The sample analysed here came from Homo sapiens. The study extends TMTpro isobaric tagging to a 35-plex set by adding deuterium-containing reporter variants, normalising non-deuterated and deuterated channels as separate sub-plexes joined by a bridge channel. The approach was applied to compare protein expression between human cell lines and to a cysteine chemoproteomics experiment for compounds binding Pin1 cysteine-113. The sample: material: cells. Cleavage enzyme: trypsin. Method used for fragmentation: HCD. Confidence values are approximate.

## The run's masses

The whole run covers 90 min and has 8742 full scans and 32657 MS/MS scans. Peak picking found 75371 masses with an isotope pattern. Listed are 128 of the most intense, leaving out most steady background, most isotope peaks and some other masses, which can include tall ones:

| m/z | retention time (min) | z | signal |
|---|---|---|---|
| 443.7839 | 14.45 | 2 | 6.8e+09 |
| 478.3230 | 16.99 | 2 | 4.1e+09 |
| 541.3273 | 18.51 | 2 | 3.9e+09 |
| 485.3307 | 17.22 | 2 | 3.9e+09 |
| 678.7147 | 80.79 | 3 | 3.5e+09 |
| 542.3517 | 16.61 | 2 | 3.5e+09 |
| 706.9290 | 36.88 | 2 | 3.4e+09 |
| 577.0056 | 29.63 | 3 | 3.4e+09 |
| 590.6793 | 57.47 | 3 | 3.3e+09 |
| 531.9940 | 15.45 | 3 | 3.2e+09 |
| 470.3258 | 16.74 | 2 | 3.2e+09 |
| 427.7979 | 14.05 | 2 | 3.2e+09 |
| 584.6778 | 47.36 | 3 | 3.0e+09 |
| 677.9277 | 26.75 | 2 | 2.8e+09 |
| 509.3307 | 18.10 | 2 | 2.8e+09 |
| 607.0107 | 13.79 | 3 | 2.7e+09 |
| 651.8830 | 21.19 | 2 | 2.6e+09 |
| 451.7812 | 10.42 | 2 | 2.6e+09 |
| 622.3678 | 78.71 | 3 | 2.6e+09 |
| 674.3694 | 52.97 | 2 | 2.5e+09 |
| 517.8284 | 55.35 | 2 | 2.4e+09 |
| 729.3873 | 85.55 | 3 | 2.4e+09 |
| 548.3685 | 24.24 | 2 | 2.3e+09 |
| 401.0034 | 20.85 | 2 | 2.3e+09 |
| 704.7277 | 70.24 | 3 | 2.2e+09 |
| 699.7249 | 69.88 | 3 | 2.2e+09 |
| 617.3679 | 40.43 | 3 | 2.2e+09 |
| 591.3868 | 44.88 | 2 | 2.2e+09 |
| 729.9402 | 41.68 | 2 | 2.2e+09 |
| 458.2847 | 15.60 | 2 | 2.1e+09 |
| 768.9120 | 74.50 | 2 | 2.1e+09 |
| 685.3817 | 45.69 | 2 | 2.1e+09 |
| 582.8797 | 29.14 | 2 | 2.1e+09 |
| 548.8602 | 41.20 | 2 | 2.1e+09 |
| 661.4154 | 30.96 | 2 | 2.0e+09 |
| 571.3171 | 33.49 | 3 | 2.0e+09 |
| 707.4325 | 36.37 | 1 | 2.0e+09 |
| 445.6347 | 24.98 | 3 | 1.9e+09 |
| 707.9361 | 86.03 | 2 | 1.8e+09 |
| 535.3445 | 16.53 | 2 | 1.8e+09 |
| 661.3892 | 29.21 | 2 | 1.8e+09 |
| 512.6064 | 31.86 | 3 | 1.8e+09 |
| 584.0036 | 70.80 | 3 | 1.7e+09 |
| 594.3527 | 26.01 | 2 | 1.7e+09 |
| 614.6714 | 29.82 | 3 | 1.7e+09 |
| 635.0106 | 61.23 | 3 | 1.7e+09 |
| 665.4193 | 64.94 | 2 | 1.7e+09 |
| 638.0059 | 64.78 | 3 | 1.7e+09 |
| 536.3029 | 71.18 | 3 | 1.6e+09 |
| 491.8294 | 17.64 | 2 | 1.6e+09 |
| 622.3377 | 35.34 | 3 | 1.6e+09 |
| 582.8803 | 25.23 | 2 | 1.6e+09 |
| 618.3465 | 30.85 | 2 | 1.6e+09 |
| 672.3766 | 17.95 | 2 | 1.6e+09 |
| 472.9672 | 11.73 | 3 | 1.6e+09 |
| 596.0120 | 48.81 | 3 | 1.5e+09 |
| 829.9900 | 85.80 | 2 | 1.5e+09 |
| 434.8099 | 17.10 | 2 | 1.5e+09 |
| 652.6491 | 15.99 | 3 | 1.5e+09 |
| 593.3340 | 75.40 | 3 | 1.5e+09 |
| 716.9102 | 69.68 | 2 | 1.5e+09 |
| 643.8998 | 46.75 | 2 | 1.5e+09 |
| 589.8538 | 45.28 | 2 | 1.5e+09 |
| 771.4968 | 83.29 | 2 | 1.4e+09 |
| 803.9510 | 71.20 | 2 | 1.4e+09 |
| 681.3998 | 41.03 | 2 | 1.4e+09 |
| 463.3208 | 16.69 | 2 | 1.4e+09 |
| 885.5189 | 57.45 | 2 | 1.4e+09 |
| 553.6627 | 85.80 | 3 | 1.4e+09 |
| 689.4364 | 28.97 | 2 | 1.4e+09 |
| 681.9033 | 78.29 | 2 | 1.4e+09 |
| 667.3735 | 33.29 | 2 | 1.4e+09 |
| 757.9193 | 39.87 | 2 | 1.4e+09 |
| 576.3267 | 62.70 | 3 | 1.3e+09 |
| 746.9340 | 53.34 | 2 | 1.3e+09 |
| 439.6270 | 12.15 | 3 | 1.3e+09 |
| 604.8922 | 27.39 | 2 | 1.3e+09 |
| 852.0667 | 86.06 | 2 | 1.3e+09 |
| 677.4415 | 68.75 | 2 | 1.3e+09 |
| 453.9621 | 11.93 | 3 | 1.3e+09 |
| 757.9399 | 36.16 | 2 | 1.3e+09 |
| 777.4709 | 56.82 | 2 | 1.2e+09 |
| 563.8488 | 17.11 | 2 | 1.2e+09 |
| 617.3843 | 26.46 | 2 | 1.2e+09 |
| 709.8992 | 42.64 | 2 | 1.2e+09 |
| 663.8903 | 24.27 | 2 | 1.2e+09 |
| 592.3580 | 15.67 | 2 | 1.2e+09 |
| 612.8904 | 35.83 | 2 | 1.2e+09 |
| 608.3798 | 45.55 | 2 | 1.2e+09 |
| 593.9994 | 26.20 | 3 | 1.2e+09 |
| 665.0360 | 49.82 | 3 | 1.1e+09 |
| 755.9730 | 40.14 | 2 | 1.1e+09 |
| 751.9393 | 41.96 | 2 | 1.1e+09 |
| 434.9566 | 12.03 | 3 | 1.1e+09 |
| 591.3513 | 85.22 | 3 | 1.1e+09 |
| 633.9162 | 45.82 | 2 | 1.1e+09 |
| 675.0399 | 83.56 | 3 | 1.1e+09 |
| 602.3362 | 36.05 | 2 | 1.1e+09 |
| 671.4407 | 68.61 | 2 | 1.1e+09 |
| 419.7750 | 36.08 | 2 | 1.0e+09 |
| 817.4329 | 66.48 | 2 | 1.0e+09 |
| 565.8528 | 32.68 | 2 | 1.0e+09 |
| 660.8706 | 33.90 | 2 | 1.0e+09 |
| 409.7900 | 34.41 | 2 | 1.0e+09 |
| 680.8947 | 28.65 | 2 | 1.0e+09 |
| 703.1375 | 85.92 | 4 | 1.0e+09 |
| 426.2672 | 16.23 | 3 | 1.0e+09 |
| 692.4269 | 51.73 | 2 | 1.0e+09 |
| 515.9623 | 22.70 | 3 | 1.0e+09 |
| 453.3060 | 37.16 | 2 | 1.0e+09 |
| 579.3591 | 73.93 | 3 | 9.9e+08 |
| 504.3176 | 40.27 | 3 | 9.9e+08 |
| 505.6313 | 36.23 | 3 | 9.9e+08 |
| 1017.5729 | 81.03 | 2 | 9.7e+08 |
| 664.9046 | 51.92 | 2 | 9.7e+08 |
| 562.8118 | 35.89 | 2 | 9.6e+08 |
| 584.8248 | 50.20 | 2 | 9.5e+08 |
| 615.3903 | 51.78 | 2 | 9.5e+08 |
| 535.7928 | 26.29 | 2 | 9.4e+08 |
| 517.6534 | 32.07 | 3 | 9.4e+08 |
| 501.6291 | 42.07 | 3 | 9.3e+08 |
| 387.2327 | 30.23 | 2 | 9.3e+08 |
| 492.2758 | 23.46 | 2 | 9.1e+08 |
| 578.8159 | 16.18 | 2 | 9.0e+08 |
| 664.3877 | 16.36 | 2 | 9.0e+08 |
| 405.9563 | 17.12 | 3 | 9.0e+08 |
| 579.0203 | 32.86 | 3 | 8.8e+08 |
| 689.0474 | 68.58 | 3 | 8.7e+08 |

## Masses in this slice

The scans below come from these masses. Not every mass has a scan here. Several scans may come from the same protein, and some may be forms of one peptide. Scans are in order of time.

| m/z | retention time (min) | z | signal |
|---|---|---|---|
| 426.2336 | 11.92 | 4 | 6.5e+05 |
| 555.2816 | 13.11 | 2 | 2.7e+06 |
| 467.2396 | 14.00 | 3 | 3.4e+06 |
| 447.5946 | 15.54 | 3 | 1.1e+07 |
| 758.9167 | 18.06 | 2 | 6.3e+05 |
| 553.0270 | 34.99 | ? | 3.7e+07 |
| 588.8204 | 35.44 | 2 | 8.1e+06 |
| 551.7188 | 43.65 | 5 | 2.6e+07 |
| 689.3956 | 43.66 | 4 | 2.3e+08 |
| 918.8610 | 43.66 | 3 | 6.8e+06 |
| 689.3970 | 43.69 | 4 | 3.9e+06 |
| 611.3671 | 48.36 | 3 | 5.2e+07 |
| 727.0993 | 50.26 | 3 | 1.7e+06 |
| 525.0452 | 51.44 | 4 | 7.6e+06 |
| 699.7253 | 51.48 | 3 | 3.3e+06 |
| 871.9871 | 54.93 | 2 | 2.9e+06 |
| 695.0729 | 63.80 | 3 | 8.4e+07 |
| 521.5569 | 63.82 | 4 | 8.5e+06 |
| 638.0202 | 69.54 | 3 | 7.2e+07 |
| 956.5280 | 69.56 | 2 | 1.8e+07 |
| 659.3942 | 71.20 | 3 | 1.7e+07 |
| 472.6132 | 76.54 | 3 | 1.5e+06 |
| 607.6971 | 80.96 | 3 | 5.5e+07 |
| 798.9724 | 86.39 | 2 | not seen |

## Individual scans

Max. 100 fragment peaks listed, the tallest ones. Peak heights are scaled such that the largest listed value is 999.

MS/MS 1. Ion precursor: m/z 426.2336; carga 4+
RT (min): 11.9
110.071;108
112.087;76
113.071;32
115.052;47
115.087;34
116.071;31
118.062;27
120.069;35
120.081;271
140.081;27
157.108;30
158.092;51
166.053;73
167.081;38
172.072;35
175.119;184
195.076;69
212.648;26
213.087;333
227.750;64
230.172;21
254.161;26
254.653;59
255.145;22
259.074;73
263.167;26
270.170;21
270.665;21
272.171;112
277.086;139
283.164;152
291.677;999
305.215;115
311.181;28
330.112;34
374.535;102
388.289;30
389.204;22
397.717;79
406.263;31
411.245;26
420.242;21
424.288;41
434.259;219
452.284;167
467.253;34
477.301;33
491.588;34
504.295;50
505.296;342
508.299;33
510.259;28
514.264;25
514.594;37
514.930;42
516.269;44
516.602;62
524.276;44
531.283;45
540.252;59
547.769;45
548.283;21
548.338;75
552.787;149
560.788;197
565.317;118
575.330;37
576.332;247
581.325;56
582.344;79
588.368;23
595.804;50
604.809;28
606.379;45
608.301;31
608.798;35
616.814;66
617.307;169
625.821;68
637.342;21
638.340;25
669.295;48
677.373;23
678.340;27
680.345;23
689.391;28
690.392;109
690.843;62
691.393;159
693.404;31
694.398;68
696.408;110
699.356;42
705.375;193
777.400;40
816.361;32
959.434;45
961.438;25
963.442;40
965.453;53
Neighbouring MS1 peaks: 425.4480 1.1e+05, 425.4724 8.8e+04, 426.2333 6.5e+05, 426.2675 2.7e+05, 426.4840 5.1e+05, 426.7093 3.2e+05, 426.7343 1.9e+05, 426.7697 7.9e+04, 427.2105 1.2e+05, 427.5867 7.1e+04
First choice: [+304.2071]-FEGNRPDGPRPR
Certainty: 0.99
Competing matches: n/a
Peak assignments: y(1)+ 175.119, y(2)+ 272.171, y(4)++ 263.167, y(5)+ 582.344, y(5)++ 291.677, y(7)++ 397.717, y(10)+++ 374.535, y(11)++ 625.821, b(1)+ 452.284, b(2)+ 581.325, b(3)+ 638.340, b(7)++ 560.788, y(1)-H2O+ 157.108, y(1)-NH3+ 158.092, y(2)-H2O+ 254.161, y(2)-NH3+ 255.145, y(3)-NH3+ 411.245, y(4)-NH3+ 508.299, y(4)-NH3++ 254.653, y(5)-NH3+ 565.317, y(5)-NH3++ 283.164, y(6)-NH3+ 680.345, y(7)-NH3+ 777.400, y(7)-NH3++ 389.204, y(8)-NH3++ 467.253, y(9)-NH3++ 524.276, y(10)-NH3++ 552.787, y(11)-H2O++ 616.814, y(11)-NH3++ 617.307, a(1)+ 424.288, internal GN 172.072, internal PD 213.087, internal GPR 311.181, R-NH3 immonium 112.087, F immonium 120.081, tag ion 305.215

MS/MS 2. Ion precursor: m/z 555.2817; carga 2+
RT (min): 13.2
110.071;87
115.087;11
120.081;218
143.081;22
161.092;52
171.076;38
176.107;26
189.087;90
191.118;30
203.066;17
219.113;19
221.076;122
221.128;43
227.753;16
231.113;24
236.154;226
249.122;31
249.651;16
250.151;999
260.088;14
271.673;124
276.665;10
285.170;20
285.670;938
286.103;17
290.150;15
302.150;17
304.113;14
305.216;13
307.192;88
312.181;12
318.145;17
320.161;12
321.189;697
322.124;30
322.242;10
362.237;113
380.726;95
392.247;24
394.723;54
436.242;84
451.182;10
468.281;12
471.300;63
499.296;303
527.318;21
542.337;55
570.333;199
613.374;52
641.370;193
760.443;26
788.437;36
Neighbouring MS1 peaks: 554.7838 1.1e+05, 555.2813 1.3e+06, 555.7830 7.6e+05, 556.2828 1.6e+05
First choice: [+304.2071]-GHAAFTSD
Certainty: 0.99
Competing matches: n/a
Peak assignments: y(2)+ 221.076, y(3)+ 322.124, b(1)+ 362.237, b(2)+ 499.296, b(3)+ 570.333, b(4)+ 641.370, b(4)++ 321.189, b(5)+ 788.437, b(5)++ 394.723, y(2)-H2O+ 203.066, y(3)-H2O+ 304.113, y(4)-H2O+ 451.182, b(4)-H2O++ 312.181, b(6)-H2O++ 436.242, a(2)+ 471.300, a(3)+ 542.337, a(4)+ 613.374, a(5)+ 760.443, internal AA-CO 115.087, internal AA 143.081, internal TS-CO 161.092, internal TS-H2O 171.076, internal TS 189.087, internal AF-CO 191.118, internal AF 219.113, internal FT-CO 221.128, internal FT-H2O 231.113, internal FT 249.122, internal AAF 290.150, internal AFT-H2O 302.150, internal AFT 320.161, H immonium 110.071, F immonium 120.081, tag ion 305.216

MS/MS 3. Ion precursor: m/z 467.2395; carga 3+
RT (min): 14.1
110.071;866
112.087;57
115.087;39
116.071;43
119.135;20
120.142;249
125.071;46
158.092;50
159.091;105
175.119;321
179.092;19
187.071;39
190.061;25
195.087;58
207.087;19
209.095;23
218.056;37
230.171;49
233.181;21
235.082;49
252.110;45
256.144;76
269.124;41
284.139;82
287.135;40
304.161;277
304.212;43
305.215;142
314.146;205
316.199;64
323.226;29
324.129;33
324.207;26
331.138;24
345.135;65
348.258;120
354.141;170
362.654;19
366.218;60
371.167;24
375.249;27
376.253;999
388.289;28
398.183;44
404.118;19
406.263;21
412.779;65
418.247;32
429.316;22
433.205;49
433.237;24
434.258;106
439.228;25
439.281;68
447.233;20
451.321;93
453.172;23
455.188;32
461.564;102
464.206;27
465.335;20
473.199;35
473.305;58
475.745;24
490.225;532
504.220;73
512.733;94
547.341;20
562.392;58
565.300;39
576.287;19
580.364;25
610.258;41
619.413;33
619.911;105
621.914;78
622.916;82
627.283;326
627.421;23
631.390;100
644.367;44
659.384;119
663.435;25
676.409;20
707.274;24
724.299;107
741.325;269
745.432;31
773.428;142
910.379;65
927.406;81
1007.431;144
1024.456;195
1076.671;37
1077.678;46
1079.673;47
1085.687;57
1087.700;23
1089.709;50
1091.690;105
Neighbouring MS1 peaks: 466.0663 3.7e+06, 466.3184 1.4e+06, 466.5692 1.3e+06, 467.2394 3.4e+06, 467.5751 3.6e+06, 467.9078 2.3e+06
First choice: [+304.2071]-APWNHGEER
Certainty: 0.99
Competing matches: n/a
Peak assignments: y(1)+ 175.119, y(2)+ 304.161, y(3)+ 433.205, y(4)+ 490.225, y(5)+ 627.283, y(5)++ 314.146, y(6)+ 741.325, y(6)++ 371.167, y(7)+ 927.406, y(7)++ 464.206, y(8)+ 1024.456, y(8)++ 512.733, b(1)+ 376.253, b(2)+ 473.305, b(3)+ 659.384, b(4)+ 773.428, y(1)-NH3+ 158.092, y(2)-NH3+ 287.135, y(4)-NH3+ 473.199, y(5)-NH3+ 610.258, y(6)-NH3+ 724.299, y(6)-NH3++ 362.654, y(7)-NH3+ 910.379, y(8)-NH3+ 1007.431, y(8)-NH3++ 504.220, b(5)-NH3++ 447.233, b(6)-NH3++ 475.745, a(1)+ 348.258, a(3)+ 631.390, a(4)+ 745.432, parent-NH3+++ 461.564, internal GE 187.071, internal HG 195.087, internal NH 252.110, internal PW-CO 256.144, internal PW 284.139, internal HGE 324.129, internal PWN 398.183, internal HGEE 453.172, H immonium 110.071, R-NH3 immonium 112.087, W immonium 159.091, tag ion 305.215

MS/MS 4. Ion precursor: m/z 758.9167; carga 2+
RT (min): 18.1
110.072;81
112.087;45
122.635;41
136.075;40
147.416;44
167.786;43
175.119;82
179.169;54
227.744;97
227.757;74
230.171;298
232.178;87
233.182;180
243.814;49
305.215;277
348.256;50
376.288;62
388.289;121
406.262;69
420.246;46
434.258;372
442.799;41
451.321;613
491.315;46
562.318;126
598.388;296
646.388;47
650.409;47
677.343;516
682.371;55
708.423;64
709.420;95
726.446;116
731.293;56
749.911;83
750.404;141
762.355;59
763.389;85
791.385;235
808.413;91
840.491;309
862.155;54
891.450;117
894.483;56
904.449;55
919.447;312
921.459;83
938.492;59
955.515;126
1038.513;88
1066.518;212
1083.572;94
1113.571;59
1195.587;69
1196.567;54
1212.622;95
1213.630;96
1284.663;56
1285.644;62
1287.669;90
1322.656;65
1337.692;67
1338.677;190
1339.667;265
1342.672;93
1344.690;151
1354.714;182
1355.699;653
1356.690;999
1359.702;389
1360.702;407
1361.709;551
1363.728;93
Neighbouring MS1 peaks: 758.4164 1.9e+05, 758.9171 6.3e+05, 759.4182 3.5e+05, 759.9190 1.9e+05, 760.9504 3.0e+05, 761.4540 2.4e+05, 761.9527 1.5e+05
First choice: [+304.2071]-EQDNQFK[+304.2071]
Certainty: 0.99
Competing matches: n/a
Peak assignments: y(1)+ 451.321, y(2)+ 598.388, y(3)+ 726.446, y(4)+ 840.491, y(5)+ 955.515, y(6)+ 1083.572, b(1)+ 434.258, b(2)+ 562.318, b(3)+ 677.343, b(4)+ 791.385, b(5)+ 919.447, b(6)+ 1066.518, y(3)-NH3+ 709.420, y(5)-NH3+ 938.492, a(1)+ 406.262, a(4)+ 763.389, a(5)+ 891.450, a(6)+ 1038.513, parent-H2O++ 749.911, parent-NH3++ 750.404, tag ion 305.215

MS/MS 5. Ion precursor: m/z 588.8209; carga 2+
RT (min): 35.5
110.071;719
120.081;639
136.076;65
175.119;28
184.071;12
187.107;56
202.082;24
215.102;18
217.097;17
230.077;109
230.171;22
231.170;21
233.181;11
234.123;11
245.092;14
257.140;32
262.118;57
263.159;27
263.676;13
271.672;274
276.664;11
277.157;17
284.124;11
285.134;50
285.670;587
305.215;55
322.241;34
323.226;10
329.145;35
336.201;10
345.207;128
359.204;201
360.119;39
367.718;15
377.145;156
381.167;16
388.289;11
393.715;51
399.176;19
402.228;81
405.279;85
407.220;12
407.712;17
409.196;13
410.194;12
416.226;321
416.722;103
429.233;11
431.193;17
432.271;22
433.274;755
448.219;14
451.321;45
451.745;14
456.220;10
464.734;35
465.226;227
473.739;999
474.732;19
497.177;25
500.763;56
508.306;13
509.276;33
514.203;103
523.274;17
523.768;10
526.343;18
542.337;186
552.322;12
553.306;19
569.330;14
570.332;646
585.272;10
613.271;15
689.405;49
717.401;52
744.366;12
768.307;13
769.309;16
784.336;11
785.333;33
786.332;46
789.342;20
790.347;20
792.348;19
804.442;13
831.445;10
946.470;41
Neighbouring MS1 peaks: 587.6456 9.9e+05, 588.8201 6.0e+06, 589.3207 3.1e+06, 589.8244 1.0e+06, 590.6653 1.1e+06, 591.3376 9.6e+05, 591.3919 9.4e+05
First choice: [+304.2071]-QHFNDVL
Certainty: 0.85
Competing matches: other, probability 0.15
Peak assignments: y(2)+ 231.170, y(6)+ 744.366, b(1)+ 433.274, b(2)+ 570.332, b(3)+ 717.401, b(4)+ 831.445, b(4)++ 416.226, b(5)+ 946.470, b(5)++ 473.739, b(6)++ 523.274, b(2)-H2O+ 552.322, b(2)-NH3+ 553.306, b(4)-H2O++ 407.220, b(4)-NH3++ 407.712, b(5)-H2O++ 464.734, b(5)-NH3++ 465.226, a(1)+ 405.279, a(2)+ 542.337, a(3)+ 689.405, internal DV-CO 187.107, internal ND-CO 202.082, internal DV 215.102, internal ND 230.077, internal FN-CO 234.123, internal HF-CO 257.140, internal FN 262.118, internal HF 285.134, internal NDV 329.145, internal FND 377.145, internal HFN 399.176, internal HFND 514.203, H immonium 110.071, F immonium 120.081, tag ion 305.215

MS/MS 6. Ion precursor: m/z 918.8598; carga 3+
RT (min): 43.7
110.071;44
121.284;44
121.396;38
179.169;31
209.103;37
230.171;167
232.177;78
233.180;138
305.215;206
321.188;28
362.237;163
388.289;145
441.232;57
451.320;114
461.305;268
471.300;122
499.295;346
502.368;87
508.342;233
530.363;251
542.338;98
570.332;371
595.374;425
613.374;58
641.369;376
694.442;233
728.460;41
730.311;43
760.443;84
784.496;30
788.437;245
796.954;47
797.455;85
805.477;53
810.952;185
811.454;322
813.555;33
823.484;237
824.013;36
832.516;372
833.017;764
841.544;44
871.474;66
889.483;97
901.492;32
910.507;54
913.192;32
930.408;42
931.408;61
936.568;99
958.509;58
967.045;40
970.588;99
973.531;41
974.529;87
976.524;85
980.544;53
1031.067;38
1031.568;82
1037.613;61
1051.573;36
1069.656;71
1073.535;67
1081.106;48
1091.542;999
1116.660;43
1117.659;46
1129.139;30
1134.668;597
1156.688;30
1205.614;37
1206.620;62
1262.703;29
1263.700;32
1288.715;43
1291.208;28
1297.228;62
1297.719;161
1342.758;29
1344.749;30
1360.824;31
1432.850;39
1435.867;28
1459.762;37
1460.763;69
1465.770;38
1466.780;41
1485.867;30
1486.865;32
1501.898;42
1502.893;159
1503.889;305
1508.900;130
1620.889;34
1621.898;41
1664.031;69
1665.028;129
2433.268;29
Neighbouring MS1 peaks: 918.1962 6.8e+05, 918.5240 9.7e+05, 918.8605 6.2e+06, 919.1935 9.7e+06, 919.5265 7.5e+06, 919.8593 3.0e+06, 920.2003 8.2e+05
Relative to scan 2, the neutral mass is about 1645.01 Da heavier. The peaks in common include scan 2's b(1)+, b(2)+, b(3)+, b(4)+, b(4)++ and b(5)+.
First choice: [+304.2071]-GHAAFTSDPK[+304.2071]PTIEVSGK[+304.2071]
Certainty: 0.99
Competing matches: n/a
Peak assignments: y(1)+ 451.320, y(2)+ 508.342, y(3)+ 595.374, y(4)+ 694.442, y(5)+ 823.484, y(6)+ 936.568, y(7)+ 1037.613, y(8)+ 1134.668, y(10)+ 1664.031, y(10)++ 832.516, b(1)+ 362.237, b(2)+ 499.295, b(3)+ 570.332, b(4)+ 641.369, b(4)++ 321.188, b(5)+ 788.437, b(6)+ 889.483, b(7)+ 976.524, b(8)+ 1091.542, b(10)+ 1620.889, b(10)++ 810.952, b(14)++ 1031.067, y(5)-H2O+ 805.477, y(8)-H2O+ 1116.660, b(6)-H2O+ 871.474, b(7)-H2O+ 958.509, b(8)-H2O+ 1073.535, b(12)-NH3++ 901.492, a(2)+ 471.300, a(3)+ 542.338, a(4)+ 613.374, a(5)+ 760.443, internal HA 209.103, internal PTIE 441.232, internal PK[+304.2071]-CO 502.368, internal PK[+304.2071] 530.363, internal PK[+304.2071]PT 728.460, internal PK[+304.2071]PTI 841.544, internal PK[+304.2071]PTIE 970.588, H immonium 110.071, tag ion 305.215, b(10)++ isotope 811.454, b(14)++ isotope 1031.568, y(8)-H2O+ isotope 1117.659, b(10)+ isotope 1621.898, y(10)+ isotope 1665.028

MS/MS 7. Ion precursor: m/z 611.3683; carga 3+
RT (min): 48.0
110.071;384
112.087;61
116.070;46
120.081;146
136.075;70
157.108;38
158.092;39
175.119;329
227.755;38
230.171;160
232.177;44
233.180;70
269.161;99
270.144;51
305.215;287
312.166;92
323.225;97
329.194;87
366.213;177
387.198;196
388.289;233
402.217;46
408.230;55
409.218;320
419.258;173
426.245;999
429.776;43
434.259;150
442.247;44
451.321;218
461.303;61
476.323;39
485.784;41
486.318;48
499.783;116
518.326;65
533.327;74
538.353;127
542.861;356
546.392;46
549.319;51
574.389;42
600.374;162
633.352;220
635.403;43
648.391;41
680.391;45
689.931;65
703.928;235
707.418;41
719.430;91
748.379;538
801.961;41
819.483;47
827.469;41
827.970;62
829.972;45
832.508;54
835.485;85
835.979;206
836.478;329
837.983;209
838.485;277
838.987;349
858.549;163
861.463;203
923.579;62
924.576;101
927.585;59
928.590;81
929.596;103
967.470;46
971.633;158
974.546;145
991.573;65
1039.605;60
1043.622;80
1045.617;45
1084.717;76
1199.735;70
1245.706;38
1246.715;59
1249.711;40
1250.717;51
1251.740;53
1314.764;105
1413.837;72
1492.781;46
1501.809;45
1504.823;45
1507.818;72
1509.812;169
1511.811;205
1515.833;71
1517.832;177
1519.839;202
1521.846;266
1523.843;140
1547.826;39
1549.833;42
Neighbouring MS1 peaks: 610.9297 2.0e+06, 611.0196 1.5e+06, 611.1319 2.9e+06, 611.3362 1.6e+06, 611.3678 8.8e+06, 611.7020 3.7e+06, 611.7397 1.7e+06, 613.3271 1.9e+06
First choice: [+304.2071]-NVDDILK[+304.2071]PPGR
Certainty: 0.99
Competing matches: n/a
Peak assignments: y(1)+ 175.119, y(3)+ 329.194, y(4)+ 426.245, y(5)+ 858.549, y(5)++ 429.776, y(6)+ 971.633, y(6)++ 486.318, y(7)+ 1084.717, y(7)++ 542.861, y(8)+ 1199.735, y(8)++ 600.374, y(9)+ 1314.764, y(10)+ 1413.837, y(10)++ 707.418, b(1)+ 419.258, b(2)+ 518.326, b(3)+ 633.352, b(4)+ 748.379, b(5)+ 861.463, b(6)+ 974.546, b(7)++ 703.928, y(1)-H2O+ 157.108, y(1)-NH3+ 158.092, y(3)-NH3+ 312.166, y(4)-NH3+ 409.218, R-NH3 immonium 112.087, tag ion 305.215

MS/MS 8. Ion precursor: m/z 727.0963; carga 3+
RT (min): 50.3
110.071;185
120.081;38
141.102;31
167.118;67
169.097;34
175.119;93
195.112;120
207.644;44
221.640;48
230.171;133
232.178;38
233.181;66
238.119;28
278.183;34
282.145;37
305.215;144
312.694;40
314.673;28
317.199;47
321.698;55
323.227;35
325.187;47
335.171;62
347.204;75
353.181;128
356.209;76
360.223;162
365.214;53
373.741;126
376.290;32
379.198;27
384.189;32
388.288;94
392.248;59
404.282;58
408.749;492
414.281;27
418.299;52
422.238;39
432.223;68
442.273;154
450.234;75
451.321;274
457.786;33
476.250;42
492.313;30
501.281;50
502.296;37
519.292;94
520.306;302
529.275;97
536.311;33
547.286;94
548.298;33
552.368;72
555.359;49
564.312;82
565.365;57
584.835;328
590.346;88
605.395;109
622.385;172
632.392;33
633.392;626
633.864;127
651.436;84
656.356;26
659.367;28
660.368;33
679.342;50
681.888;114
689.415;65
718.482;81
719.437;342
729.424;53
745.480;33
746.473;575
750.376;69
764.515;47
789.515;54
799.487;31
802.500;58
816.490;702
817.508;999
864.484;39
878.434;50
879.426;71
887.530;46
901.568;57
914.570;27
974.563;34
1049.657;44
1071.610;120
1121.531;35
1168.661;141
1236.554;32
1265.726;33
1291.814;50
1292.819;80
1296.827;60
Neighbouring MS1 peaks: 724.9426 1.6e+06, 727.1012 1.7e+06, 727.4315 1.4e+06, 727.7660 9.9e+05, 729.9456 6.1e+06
First choice: [+304.2071]-SQLLAPPPPSAPPGNK[+304.2071]
Certainty: 0.99
Competing matches: n/a
Peak assignments: y(1)+ 451.321, y(2)+ 565.365, y(3)+ 622.385, y(4)+ 719.437, y(4)++ 360.223, y(5)+ 816.490, y(5)++ 408.749, y(6)+ 887.530, y(7)+ 974.563, y(8)+ 1071.610, y(8)++ 536.311, y(9)+ 1168.661, y(9)++ 584.835, y(10)+ 1265.726, y(11)++ 681.888, b(1)+ 392.248, b(2)+ 520.306, b(3)+ 633.392, b(4)+ 746.473, b(5)+ 817.508, b(6)+ 914.570, b(2)-H2O+ 502.296, a(2)+ 492.313, a(3)+ 605.395, a(4)+ 718.482, a(5)+ 789.515, internal AP-CO 141.102, internal PP-CO 167.118, internal AP 169.097, internal PP 195.112, internal PPS 282.145, internal PPSA 353.181, internal PPPS 379.198, internal PPPSA 450.234, internal PPPPS 476.250, internal PPPPSA 547.286, tag ion 305.215

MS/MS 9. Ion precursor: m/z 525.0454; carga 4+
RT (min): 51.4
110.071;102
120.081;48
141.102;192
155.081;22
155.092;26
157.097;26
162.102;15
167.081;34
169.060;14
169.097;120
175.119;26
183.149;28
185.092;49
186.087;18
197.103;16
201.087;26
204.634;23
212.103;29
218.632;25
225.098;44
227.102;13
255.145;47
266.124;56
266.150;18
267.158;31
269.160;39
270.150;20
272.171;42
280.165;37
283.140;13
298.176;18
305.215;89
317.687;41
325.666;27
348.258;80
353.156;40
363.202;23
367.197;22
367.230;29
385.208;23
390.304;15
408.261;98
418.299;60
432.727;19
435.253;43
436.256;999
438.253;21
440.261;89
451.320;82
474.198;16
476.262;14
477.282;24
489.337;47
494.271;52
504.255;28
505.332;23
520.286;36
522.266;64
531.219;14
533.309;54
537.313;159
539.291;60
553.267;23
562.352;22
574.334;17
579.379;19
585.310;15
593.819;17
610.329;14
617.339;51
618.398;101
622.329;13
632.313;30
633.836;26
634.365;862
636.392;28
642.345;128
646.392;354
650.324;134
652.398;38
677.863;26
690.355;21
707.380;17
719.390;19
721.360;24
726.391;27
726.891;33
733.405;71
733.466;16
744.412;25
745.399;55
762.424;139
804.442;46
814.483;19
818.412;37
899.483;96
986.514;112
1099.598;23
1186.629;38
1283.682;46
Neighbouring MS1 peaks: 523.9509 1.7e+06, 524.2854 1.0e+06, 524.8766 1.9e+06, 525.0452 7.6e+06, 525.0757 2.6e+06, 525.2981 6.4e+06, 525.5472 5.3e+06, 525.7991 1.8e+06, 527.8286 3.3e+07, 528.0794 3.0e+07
First choice: [+304.2071]-MPLPAPSLSHQPPPAPR
Certainty: 0.99
Competing matches: n/a
Peak assignments: y(1)+ 175.119, y(2)+ 272.171, y(4)+ 440.261, y(5)+ 537.313, y(5)++ 269.160, y(6)+ 634.365, y(6)++ 317.687, y(7)+ 762.424, y(8)+ 899.483, y(9)+ 986.514, y(10)+ 1099.598, y(11)+ 1186.629, y(11)++ 593.819, y(12)+ 1283.682, y(12)++ 642.345, y(13)++ 677.863, y(14)++ 726.391, b(1)+ 436.256, b(2)+ 533.309, b(3)+ 646.392, b(5)+ 814.483, y(2)-NH3+ 255.145, y(5)-NH3+ 520.286, y(6)-NH3+ 617.339, y(7)-NH3+ 745.399, y(11)-NH3++ 585.310, y(12)-NH3++ 633.836, a(1)+ 408.261, a(3)+ 618.398, internal PA-CO 141.102, internal PS-CO 157.097, internal PS-H2O 167.081, internal PA 169.097, internal PS 185.092, internal SH-CO 197.103, internal SH 225.098, internal HQ 266.124, internal PAP 266.150, internal PSL-H2O 280.165, internal PSL 298.176, internal SHQ 353.156, internal PPPA 363.202, internal PSLS 385.208, internal PSLSH 522.266, internal PSLSHQ 650.324, H immonium 110.071, tag ion 305.215, y(14)++ isotope 726.891

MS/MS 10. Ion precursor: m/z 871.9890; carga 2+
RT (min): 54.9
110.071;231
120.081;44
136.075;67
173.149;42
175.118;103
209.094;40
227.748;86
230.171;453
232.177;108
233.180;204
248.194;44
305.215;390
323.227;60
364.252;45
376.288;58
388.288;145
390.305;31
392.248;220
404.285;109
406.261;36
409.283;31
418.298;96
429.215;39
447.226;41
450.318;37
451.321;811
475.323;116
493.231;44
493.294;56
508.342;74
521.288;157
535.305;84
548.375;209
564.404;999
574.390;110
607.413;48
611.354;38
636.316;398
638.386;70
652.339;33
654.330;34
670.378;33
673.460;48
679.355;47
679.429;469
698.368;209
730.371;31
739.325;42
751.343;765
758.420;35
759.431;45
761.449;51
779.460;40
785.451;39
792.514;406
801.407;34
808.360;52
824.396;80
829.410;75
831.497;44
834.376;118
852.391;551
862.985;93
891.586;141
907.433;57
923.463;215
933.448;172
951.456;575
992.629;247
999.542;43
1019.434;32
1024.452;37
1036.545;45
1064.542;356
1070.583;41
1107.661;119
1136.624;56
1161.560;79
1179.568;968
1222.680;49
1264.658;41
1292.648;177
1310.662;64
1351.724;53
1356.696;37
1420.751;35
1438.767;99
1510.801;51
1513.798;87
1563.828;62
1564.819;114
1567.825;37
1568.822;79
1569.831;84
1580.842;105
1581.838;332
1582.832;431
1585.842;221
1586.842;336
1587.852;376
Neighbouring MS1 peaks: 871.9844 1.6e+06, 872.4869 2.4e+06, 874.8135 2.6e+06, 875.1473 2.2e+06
First choice: [+304.2071]-SEDDTVLDLK[+304.2071]
Certainty: 0.99
Competing matches: n/a
Peak assignments: y(1)+ 451.321, y(2)+ 564.404, y(3)+ 679.429, y(4)+ 792.514, y(5)+ 891.586, y(6)+ 992.629, y(7)+ 1107.661, y(8)+ 1222.680, y(9)+ 1351.724, b(1)+ 392.248, b(2)+ 521.288, b(3)+ 636.316, b(4)+ 751.343, b(5)+ 852.391, b(6)+ 951.456, b(7)+ 1064.542, b(8)+ 1179.568, b(9)+ 1292.648, b(5)-H2O+ 834.376, b(6)-H2O+ 933.448, b(8)-H2O+ 1161.560, a(1)+ 364.252, a(2)+ 493.294, a(5)+ 824.396, a(6)+ 923.463, a(7)+ 1036.545, a(9)+ 1264.658, parent-H2O++ 862.985, tag ion 305.215

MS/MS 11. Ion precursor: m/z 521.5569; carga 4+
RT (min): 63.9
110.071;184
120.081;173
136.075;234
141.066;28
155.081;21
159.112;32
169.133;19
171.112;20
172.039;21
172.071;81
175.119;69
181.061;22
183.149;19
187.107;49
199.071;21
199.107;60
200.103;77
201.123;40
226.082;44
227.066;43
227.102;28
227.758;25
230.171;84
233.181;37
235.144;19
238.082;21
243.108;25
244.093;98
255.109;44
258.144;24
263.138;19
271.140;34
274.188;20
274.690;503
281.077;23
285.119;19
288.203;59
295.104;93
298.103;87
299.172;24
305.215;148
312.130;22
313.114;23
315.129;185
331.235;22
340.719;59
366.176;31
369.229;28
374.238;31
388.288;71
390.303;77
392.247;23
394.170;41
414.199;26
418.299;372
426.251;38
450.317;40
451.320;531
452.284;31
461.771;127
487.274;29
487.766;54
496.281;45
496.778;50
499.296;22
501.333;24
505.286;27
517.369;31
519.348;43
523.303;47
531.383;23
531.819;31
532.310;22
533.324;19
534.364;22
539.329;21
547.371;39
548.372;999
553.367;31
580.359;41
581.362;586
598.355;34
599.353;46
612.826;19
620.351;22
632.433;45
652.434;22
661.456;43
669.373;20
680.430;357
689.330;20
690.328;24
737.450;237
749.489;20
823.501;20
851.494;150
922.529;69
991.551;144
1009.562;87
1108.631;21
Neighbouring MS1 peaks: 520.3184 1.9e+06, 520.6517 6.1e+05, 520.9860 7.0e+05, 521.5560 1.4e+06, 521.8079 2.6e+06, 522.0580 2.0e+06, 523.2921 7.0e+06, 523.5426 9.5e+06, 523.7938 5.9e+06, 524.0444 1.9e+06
First choice: [+304.2071]-IYVGNASVAQDIPK[+304.2071]
Certainty: 0.99
Competing matches: n/a
Peak assignments: y(1)+ 451.320, y(2)+ 548.372, y(2)++ 274.690, y(3)+ 661.456, y(3)++ 331.235, b(1)+ 418.299, b(2)+ 581.362, b(3)+ 680.430, b(4)+ 737.450, b(5)+ 851.494, b(6)+ 922.529, b(7)+ 1009.562, b(8)+ 1108.631, b(7)-H2O+ 991.551, a(1)+ 390.303, a(2)+ 553.367, a(3)+ 652.434, a(5)+ 823.501, internal SV-CO 159.112, internal VA 171.112, internal GN 172.071, internal SV 187.107, internal AQ 200.103, internal YV-CO 235.144, internal GNA 243.108, internal QD 244.093, internal ASV 258.144, internal YV 263.138, internal VGN 271.140, internal VAQ 299.172, internal AQD 315.129, internal VAQD 414.199, Y immonium 136.075, tag ion 305.215

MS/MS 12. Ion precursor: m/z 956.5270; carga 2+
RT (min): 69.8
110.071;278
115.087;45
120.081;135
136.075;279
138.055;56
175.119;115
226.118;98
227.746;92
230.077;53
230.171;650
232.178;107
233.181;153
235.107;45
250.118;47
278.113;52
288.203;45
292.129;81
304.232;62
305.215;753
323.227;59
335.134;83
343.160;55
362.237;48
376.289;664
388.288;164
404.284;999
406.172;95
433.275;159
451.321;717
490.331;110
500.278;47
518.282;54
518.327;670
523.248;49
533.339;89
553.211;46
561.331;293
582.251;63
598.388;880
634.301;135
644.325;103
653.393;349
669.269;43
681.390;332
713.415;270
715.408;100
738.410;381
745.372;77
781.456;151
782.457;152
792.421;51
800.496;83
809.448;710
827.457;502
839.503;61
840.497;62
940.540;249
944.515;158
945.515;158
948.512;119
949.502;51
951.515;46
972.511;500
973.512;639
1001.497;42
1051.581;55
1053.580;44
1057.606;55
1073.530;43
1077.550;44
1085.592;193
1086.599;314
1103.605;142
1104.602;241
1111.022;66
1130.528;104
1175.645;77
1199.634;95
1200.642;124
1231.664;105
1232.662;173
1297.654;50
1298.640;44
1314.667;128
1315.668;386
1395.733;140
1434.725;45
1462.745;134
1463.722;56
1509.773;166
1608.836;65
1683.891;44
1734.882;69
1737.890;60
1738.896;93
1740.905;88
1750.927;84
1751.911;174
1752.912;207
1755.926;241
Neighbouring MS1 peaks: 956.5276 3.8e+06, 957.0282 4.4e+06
First choice: [+304.2071]-VNYGAYINDFK[+304.2071]
Certainty: 0.99
Competing matches: n/a
Peak assignments: y(1)+ 451.321, y(2)+ 598.388, y(3)+ 713.415, y(4)+ 827.457, y(5)+ 940.540, y(6)+ 1103.605, y(8)+ 1231.664, b(1)+ 404.284, b(2)+ 518.327, b(3)+ 681.390, b(4)+ 738.410, b(5)+ 809.448, b(6)+ 972.511, b(7)+ 1085.592, b(8)+ 1199.634, b(9)+ 1314.667, b(5)-NH3+ 792.421, a(1)+ 376.289, a(2)+ 490.331, a(3)+ 653.393, a(5)+ 781.456, a(6)+ 944.515, a(7)+ 1057.606, internal ND 230.077, internal AY 235.107, internal NY-CO 250.118, internal NY 278.113, internal YGA 292.129, internal NYG 335.134, internal IND 343.160, internal NYGA 406.172, F immonium 120.081, Y immonium 136.075, tag ion 305.215, a(5)+ isotope 782.457, a(6)+ isotope 945.515, b(8)+ isotope 1200.642

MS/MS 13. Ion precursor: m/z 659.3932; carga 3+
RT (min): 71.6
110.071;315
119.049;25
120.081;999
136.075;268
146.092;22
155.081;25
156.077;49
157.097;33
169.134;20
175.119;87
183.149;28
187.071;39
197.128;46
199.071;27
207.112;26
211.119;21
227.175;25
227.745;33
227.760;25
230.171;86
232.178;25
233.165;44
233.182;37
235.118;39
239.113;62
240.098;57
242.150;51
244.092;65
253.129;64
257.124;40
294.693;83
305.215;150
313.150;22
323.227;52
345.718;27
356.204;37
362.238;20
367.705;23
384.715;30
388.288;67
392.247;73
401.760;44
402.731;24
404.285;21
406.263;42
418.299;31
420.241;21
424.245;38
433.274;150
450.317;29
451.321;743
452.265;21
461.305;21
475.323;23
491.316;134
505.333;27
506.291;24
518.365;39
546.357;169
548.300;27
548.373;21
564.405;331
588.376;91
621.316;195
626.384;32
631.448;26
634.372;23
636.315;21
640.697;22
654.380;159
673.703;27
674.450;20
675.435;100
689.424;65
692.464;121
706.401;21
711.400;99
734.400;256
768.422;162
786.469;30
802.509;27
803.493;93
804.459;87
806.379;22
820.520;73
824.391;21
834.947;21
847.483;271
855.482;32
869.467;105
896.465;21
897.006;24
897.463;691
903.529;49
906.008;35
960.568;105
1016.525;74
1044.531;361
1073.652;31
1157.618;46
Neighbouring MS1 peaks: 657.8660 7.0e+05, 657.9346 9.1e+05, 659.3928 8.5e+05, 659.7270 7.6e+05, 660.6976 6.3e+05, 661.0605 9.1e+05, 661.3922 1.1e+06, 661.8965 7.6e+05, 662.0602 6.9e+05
First choice: [+304.2071]-NSDLLLLVDTHK[+304.2071]
Certainty: 0.95
Competing matches: n/a
Peak assignments: y(1)+ 451.321, y(2)+ 588.376, y(2)++ 294.693, y(3)+ 689.424, y(4)+ 804.459, y(4)++ 402.731, y(5)+ 903.529, y(5)++ 452.265, b(2)+ 506.291, b(3)+ 621.316, b(4)+ 734.400, b(5)+ 847.483, b(6)+ 960.568, b(7)+ 1073.652, a(4)+ 706.401, H immonium 110.071, tag ion 305.215
Likely co-fragmented peptide: [+304.2071]-SVYGGEFIQQLK[+304.2071] (3+, m/z 659.72): b(2)+ 491.316, y(2)+ 564.405, b(3)+ 654.380, y(3)+ 692.464, b(4)+ 711.400, b(5)+ 768.422, y(4)+ 820.520, b(6)+ 897.463, b(7)+ 1044.531, b(8)+ 1157.618

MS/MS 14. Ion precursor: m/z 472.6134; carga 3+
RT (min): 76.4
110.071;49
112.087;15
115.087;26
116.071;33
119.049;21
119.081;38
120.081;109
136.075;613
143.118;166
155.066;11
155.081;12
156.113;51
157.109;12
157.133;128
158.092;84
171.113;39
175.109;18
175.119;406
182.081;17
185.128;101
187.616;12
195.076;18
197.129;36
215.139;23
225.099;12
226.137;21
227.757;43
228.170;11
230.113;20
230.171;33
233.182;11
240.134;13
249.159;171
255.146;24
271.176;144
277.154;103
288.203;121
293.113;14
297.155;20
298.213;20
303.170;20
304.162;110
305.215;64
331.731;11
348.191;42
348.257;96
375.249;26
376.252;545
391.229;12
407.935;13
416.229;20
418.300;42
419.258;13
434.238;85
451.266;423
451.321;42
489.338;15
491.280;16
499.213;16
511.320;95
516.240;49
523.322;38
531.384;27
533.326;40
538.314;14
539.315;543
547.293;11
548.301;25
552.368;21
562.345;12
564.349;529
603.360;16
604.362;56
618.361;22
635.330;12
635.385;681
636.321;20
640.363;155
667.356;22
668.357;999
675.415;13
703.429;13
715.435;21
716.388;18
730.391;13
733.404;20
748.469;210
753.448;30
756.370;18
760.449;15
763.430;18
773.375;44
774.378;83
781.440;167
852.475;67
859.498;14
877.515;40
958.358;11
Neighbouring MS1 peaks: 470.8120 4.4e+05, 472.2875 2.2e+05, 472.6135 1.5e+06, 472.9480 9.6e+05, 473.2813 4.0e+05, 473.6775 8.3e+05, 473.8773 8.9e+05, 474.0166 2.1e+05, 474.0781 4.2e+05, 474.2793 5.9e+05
First choice: [+304.2071]-AYELALYLR
Certainty: 0.99
Competing matches: n/a
Peak assignments: y(1)+ 175.119, y(2)+ 288.203, y(3)+ 451.266, y(3)++ 226.137, y(4)+ 564.349, y(5)+ 635.385, y(6)+ 748.469, y(7)+ 877.515, b(1)+ 376.252, b(2)+ 539.315, b(3)+ 668.357, b(4)+ 781.440, b(5)+ 852.475, y(1)-H2O+ 157.109, y(1)-NH3+ 158.092, y(2)-NH3+ 271.176, y(3)-NH3+ 434.238, y(5)-NH3+ 618.361, y(7)-H2O+ 859.498, b(4)-H2O+ 763.430, a(1)+ 348.257, a(2)+ 511.320, a(3)+ 640.363, a(4)+ 753.448, internal LA-CO 157.133, internal LA 185.128, internal LY-CO 249.159, internal LY 277.154, internal YE 293.113, internal LAL 298.213, internal ALY 348.191, R-NH3 immonium 112.087, Y immonium 136.075, tag ion 305.215

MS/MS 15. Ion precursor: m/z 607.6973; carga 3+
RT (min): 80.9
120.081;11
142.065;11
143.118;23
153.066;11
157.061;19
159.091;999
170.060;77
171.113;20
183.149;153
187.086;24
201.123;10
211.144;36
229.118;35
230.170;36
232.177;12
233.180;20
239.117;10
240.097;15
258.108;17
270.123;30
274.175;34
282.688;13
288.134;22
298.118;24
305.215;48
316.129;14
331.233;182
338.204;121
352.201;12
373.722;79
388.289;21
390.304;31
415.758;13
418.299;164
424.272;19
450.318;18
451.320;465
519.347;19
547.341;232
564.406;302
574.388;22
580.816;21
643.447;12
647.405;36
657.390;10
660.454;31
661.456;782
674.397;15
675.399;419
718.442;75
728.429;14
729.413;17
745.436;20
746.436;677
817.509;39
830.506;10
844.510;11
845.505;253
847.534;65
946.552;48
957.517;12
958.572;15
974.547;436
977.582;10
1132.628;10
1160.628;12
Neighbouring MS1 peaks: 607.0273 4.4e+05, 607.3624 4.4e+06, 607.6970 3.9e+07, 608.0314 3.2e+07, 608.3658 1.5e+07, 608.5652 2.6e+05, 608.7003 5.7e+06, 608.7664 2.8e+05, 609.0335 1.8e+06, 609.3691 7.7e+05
First choice: [+304.2071]-LEQAVEWPLK[+304.2071]
Certainty: 0.99
Competing matches: n/a
Peak assignments: y(1)+ 451.320, y(2)+ 564.406, y(3)+ 661.456, y(3)++ 331.233, y(4)+ 847.534, y(4)++ 424.272, b(1)+ 418.299, b(2)+ 547.341, b(3)+ 675.399, b(4)+ 746.436, b(5)+ 845.505, b(6)+ 974.547, b(7)+ 1160.628, y(3)-H2O+ 643.447, y(4)-NH3+ 830.506, y(4)-NH3++ 415.758, y(5)-H2O+ 958.572, b(3)-H2O+ 657.390, b(4)-H2O+ 728.429, b(4)-NH3+ 729.413, b(6)-NH3+ 957.517, a(1)+ 390.304, a(2)+ 519.347, a(3)+ 647.405, a(4)+ 718.442, a(5)+ 817.509, a(6)+ 946.552, a(7)+ 1132.628, internal AV-CO 143.118, internal AV 171.113, internal PL-CO 183.149, internal VE-CO 201.123, internal PL 211.144, internal VE 229.118, internal EQ-H2O 240.097, internal EQ 258.108, internal EW-CO 288.134, internal EW-H2O 298.118, internal EW 316.129, W immonium 159.091, tag ion 305.215

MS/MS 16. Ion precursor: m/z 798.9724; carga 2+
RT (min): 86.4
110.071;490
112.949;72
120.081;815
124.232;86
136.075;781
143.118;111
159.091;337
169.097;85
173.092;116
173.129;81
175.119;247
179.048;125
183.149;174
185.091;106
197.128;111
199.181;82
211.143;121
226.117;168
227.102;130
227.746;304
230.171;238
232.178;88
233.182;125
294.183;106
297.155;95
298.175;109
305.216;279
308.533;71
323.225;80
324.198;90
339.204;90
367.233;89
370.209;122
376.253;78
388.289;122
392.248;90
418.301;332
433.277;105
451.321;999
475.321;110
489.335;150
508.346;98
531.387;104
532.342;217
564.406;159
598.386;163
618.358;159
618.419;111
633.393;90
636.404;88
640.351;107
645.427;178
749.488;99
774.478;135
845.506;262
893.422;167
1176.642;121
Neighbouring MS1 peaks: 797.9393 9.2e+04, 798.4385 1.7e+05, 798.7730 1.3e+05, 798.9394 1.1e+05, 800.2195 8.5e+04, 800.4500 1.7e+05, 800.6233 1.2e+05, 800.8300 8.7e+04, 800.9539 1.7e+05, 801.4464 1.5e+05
First choice: none found

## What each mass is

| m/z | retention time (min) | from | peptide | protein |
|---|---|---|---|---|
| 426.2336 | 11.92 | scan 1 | [+304.2071]-FEGNRPDGPRPR | YLPM1 |
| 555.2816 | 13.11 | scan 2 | [+304.2071]-GHAAFTSD | GSR |
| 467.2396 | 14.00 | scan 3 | [+304.2071]-APWNHGEER | YLPM1 |
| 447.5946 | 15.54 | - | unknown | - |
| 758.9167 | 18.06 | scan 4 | [+304.2071]-EQDNQFK[+304.2071] | AFG2A |
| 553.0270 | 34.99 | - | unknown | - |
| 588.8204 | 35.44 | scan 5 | [+304.2071]-QHFNDVL | GOLM2 |
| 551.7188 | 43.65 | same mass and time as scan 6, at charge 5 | [+304.2071]-GHAAFTSDPK[+304.2071]PTIEVSGK[+304.2071] | GSR |
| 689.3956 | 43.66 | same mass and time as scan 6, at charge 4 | [+304.2071]-GHAAFTSDPK[+304.2071]PTIEVSGK[+304.2071] | GSR |
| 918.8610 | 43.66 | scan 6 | [+304.2071]-GHAAFTSDPK[+304.2071]PTIEVSGK[+304.2071] | GSR |
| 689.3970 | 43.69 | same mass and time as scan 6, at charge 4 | [+304.2071]-GHAAFTSDPK[+304.2071]PTIEVSGK[+304.2071] | GSR |
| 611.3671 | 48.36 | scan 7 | [+304.2071]-NVDDILK[+304.2071]PPGR | YLPM1 |
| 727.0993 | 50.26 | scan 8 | [+304.2071]-SQLLAPPPPSAPPGNK[+304.2071] | YLPM1 |
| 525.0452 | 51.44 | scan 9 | [+304.2071]-MPLPAPSLSHQPPPAPR | YLPM1 |
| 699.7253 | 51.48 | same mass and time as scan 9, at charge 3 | [+304.2071]-MPLPAPSLSHQPPPAPR | YLPM1 |
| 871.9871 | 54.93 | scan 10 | [+304.2071]-SEDDTVLDLK[+304.2071] | UBLCP1 |
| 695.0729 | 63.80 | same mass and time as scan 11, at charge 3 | [+304.2071]-IYVGNASVAQDIPK[+304.2071] | DUSP3 |
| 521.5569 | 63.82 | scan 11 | [+304.2071]-IYVGNASVAQDIPK[+304.2071] | DUSP3 |
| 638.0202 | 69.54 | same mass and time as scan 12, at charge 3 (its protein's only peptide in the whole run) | [+304.2071]-VNYGAYINDFK[+304.2071] | GLB1 (rests on one peptide) |
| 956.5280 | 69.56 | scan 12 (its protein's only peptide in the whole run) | [+304.2071]-VNYGAYINDFK[+304.2071] | GLB1 (rests on one peptide) |
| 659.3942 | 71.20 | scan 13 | [+304.2071]-NSDLLLLVDTHK[+304.2071] | GOLM2 |
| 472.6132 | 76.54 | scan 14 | [+304.2071]-AYELALYLR | PFN2 |
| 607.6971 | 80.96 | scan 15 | [+304.2071]-LEQAVEWPLK[+304.2071] | AFG2A |
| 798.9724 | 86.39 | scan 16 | unknown | - |

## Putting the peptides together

- Scans 1, 3, 7, 8 and 9: 5 peptides of YLP motif-containing protein 1 (YLPM1, P49750). These scans cover residues 242-257, 785-796, 1191-1199, 1793-1809 and 1818-1828 of its 2146 residues.
- Scans 2 and 6: 2 peptides of Glutathione reductase, mitochondrial (GSR, P00390). These scans cover residues 172-189 of its 522 residues.
- Scans 4 and 15: 2 peptides of ATPase family gene 2 protein homolog A (AFG2A, Q8NB90). These scans cover residues 343-349 and 639-648 of its 893 residues.
- Scans 5 and 13: 2 peptides of Protein GOLM2 (GOLM2, Q6P4E1). These scans cover residues 67-78 and 430-436 of its 436 residues.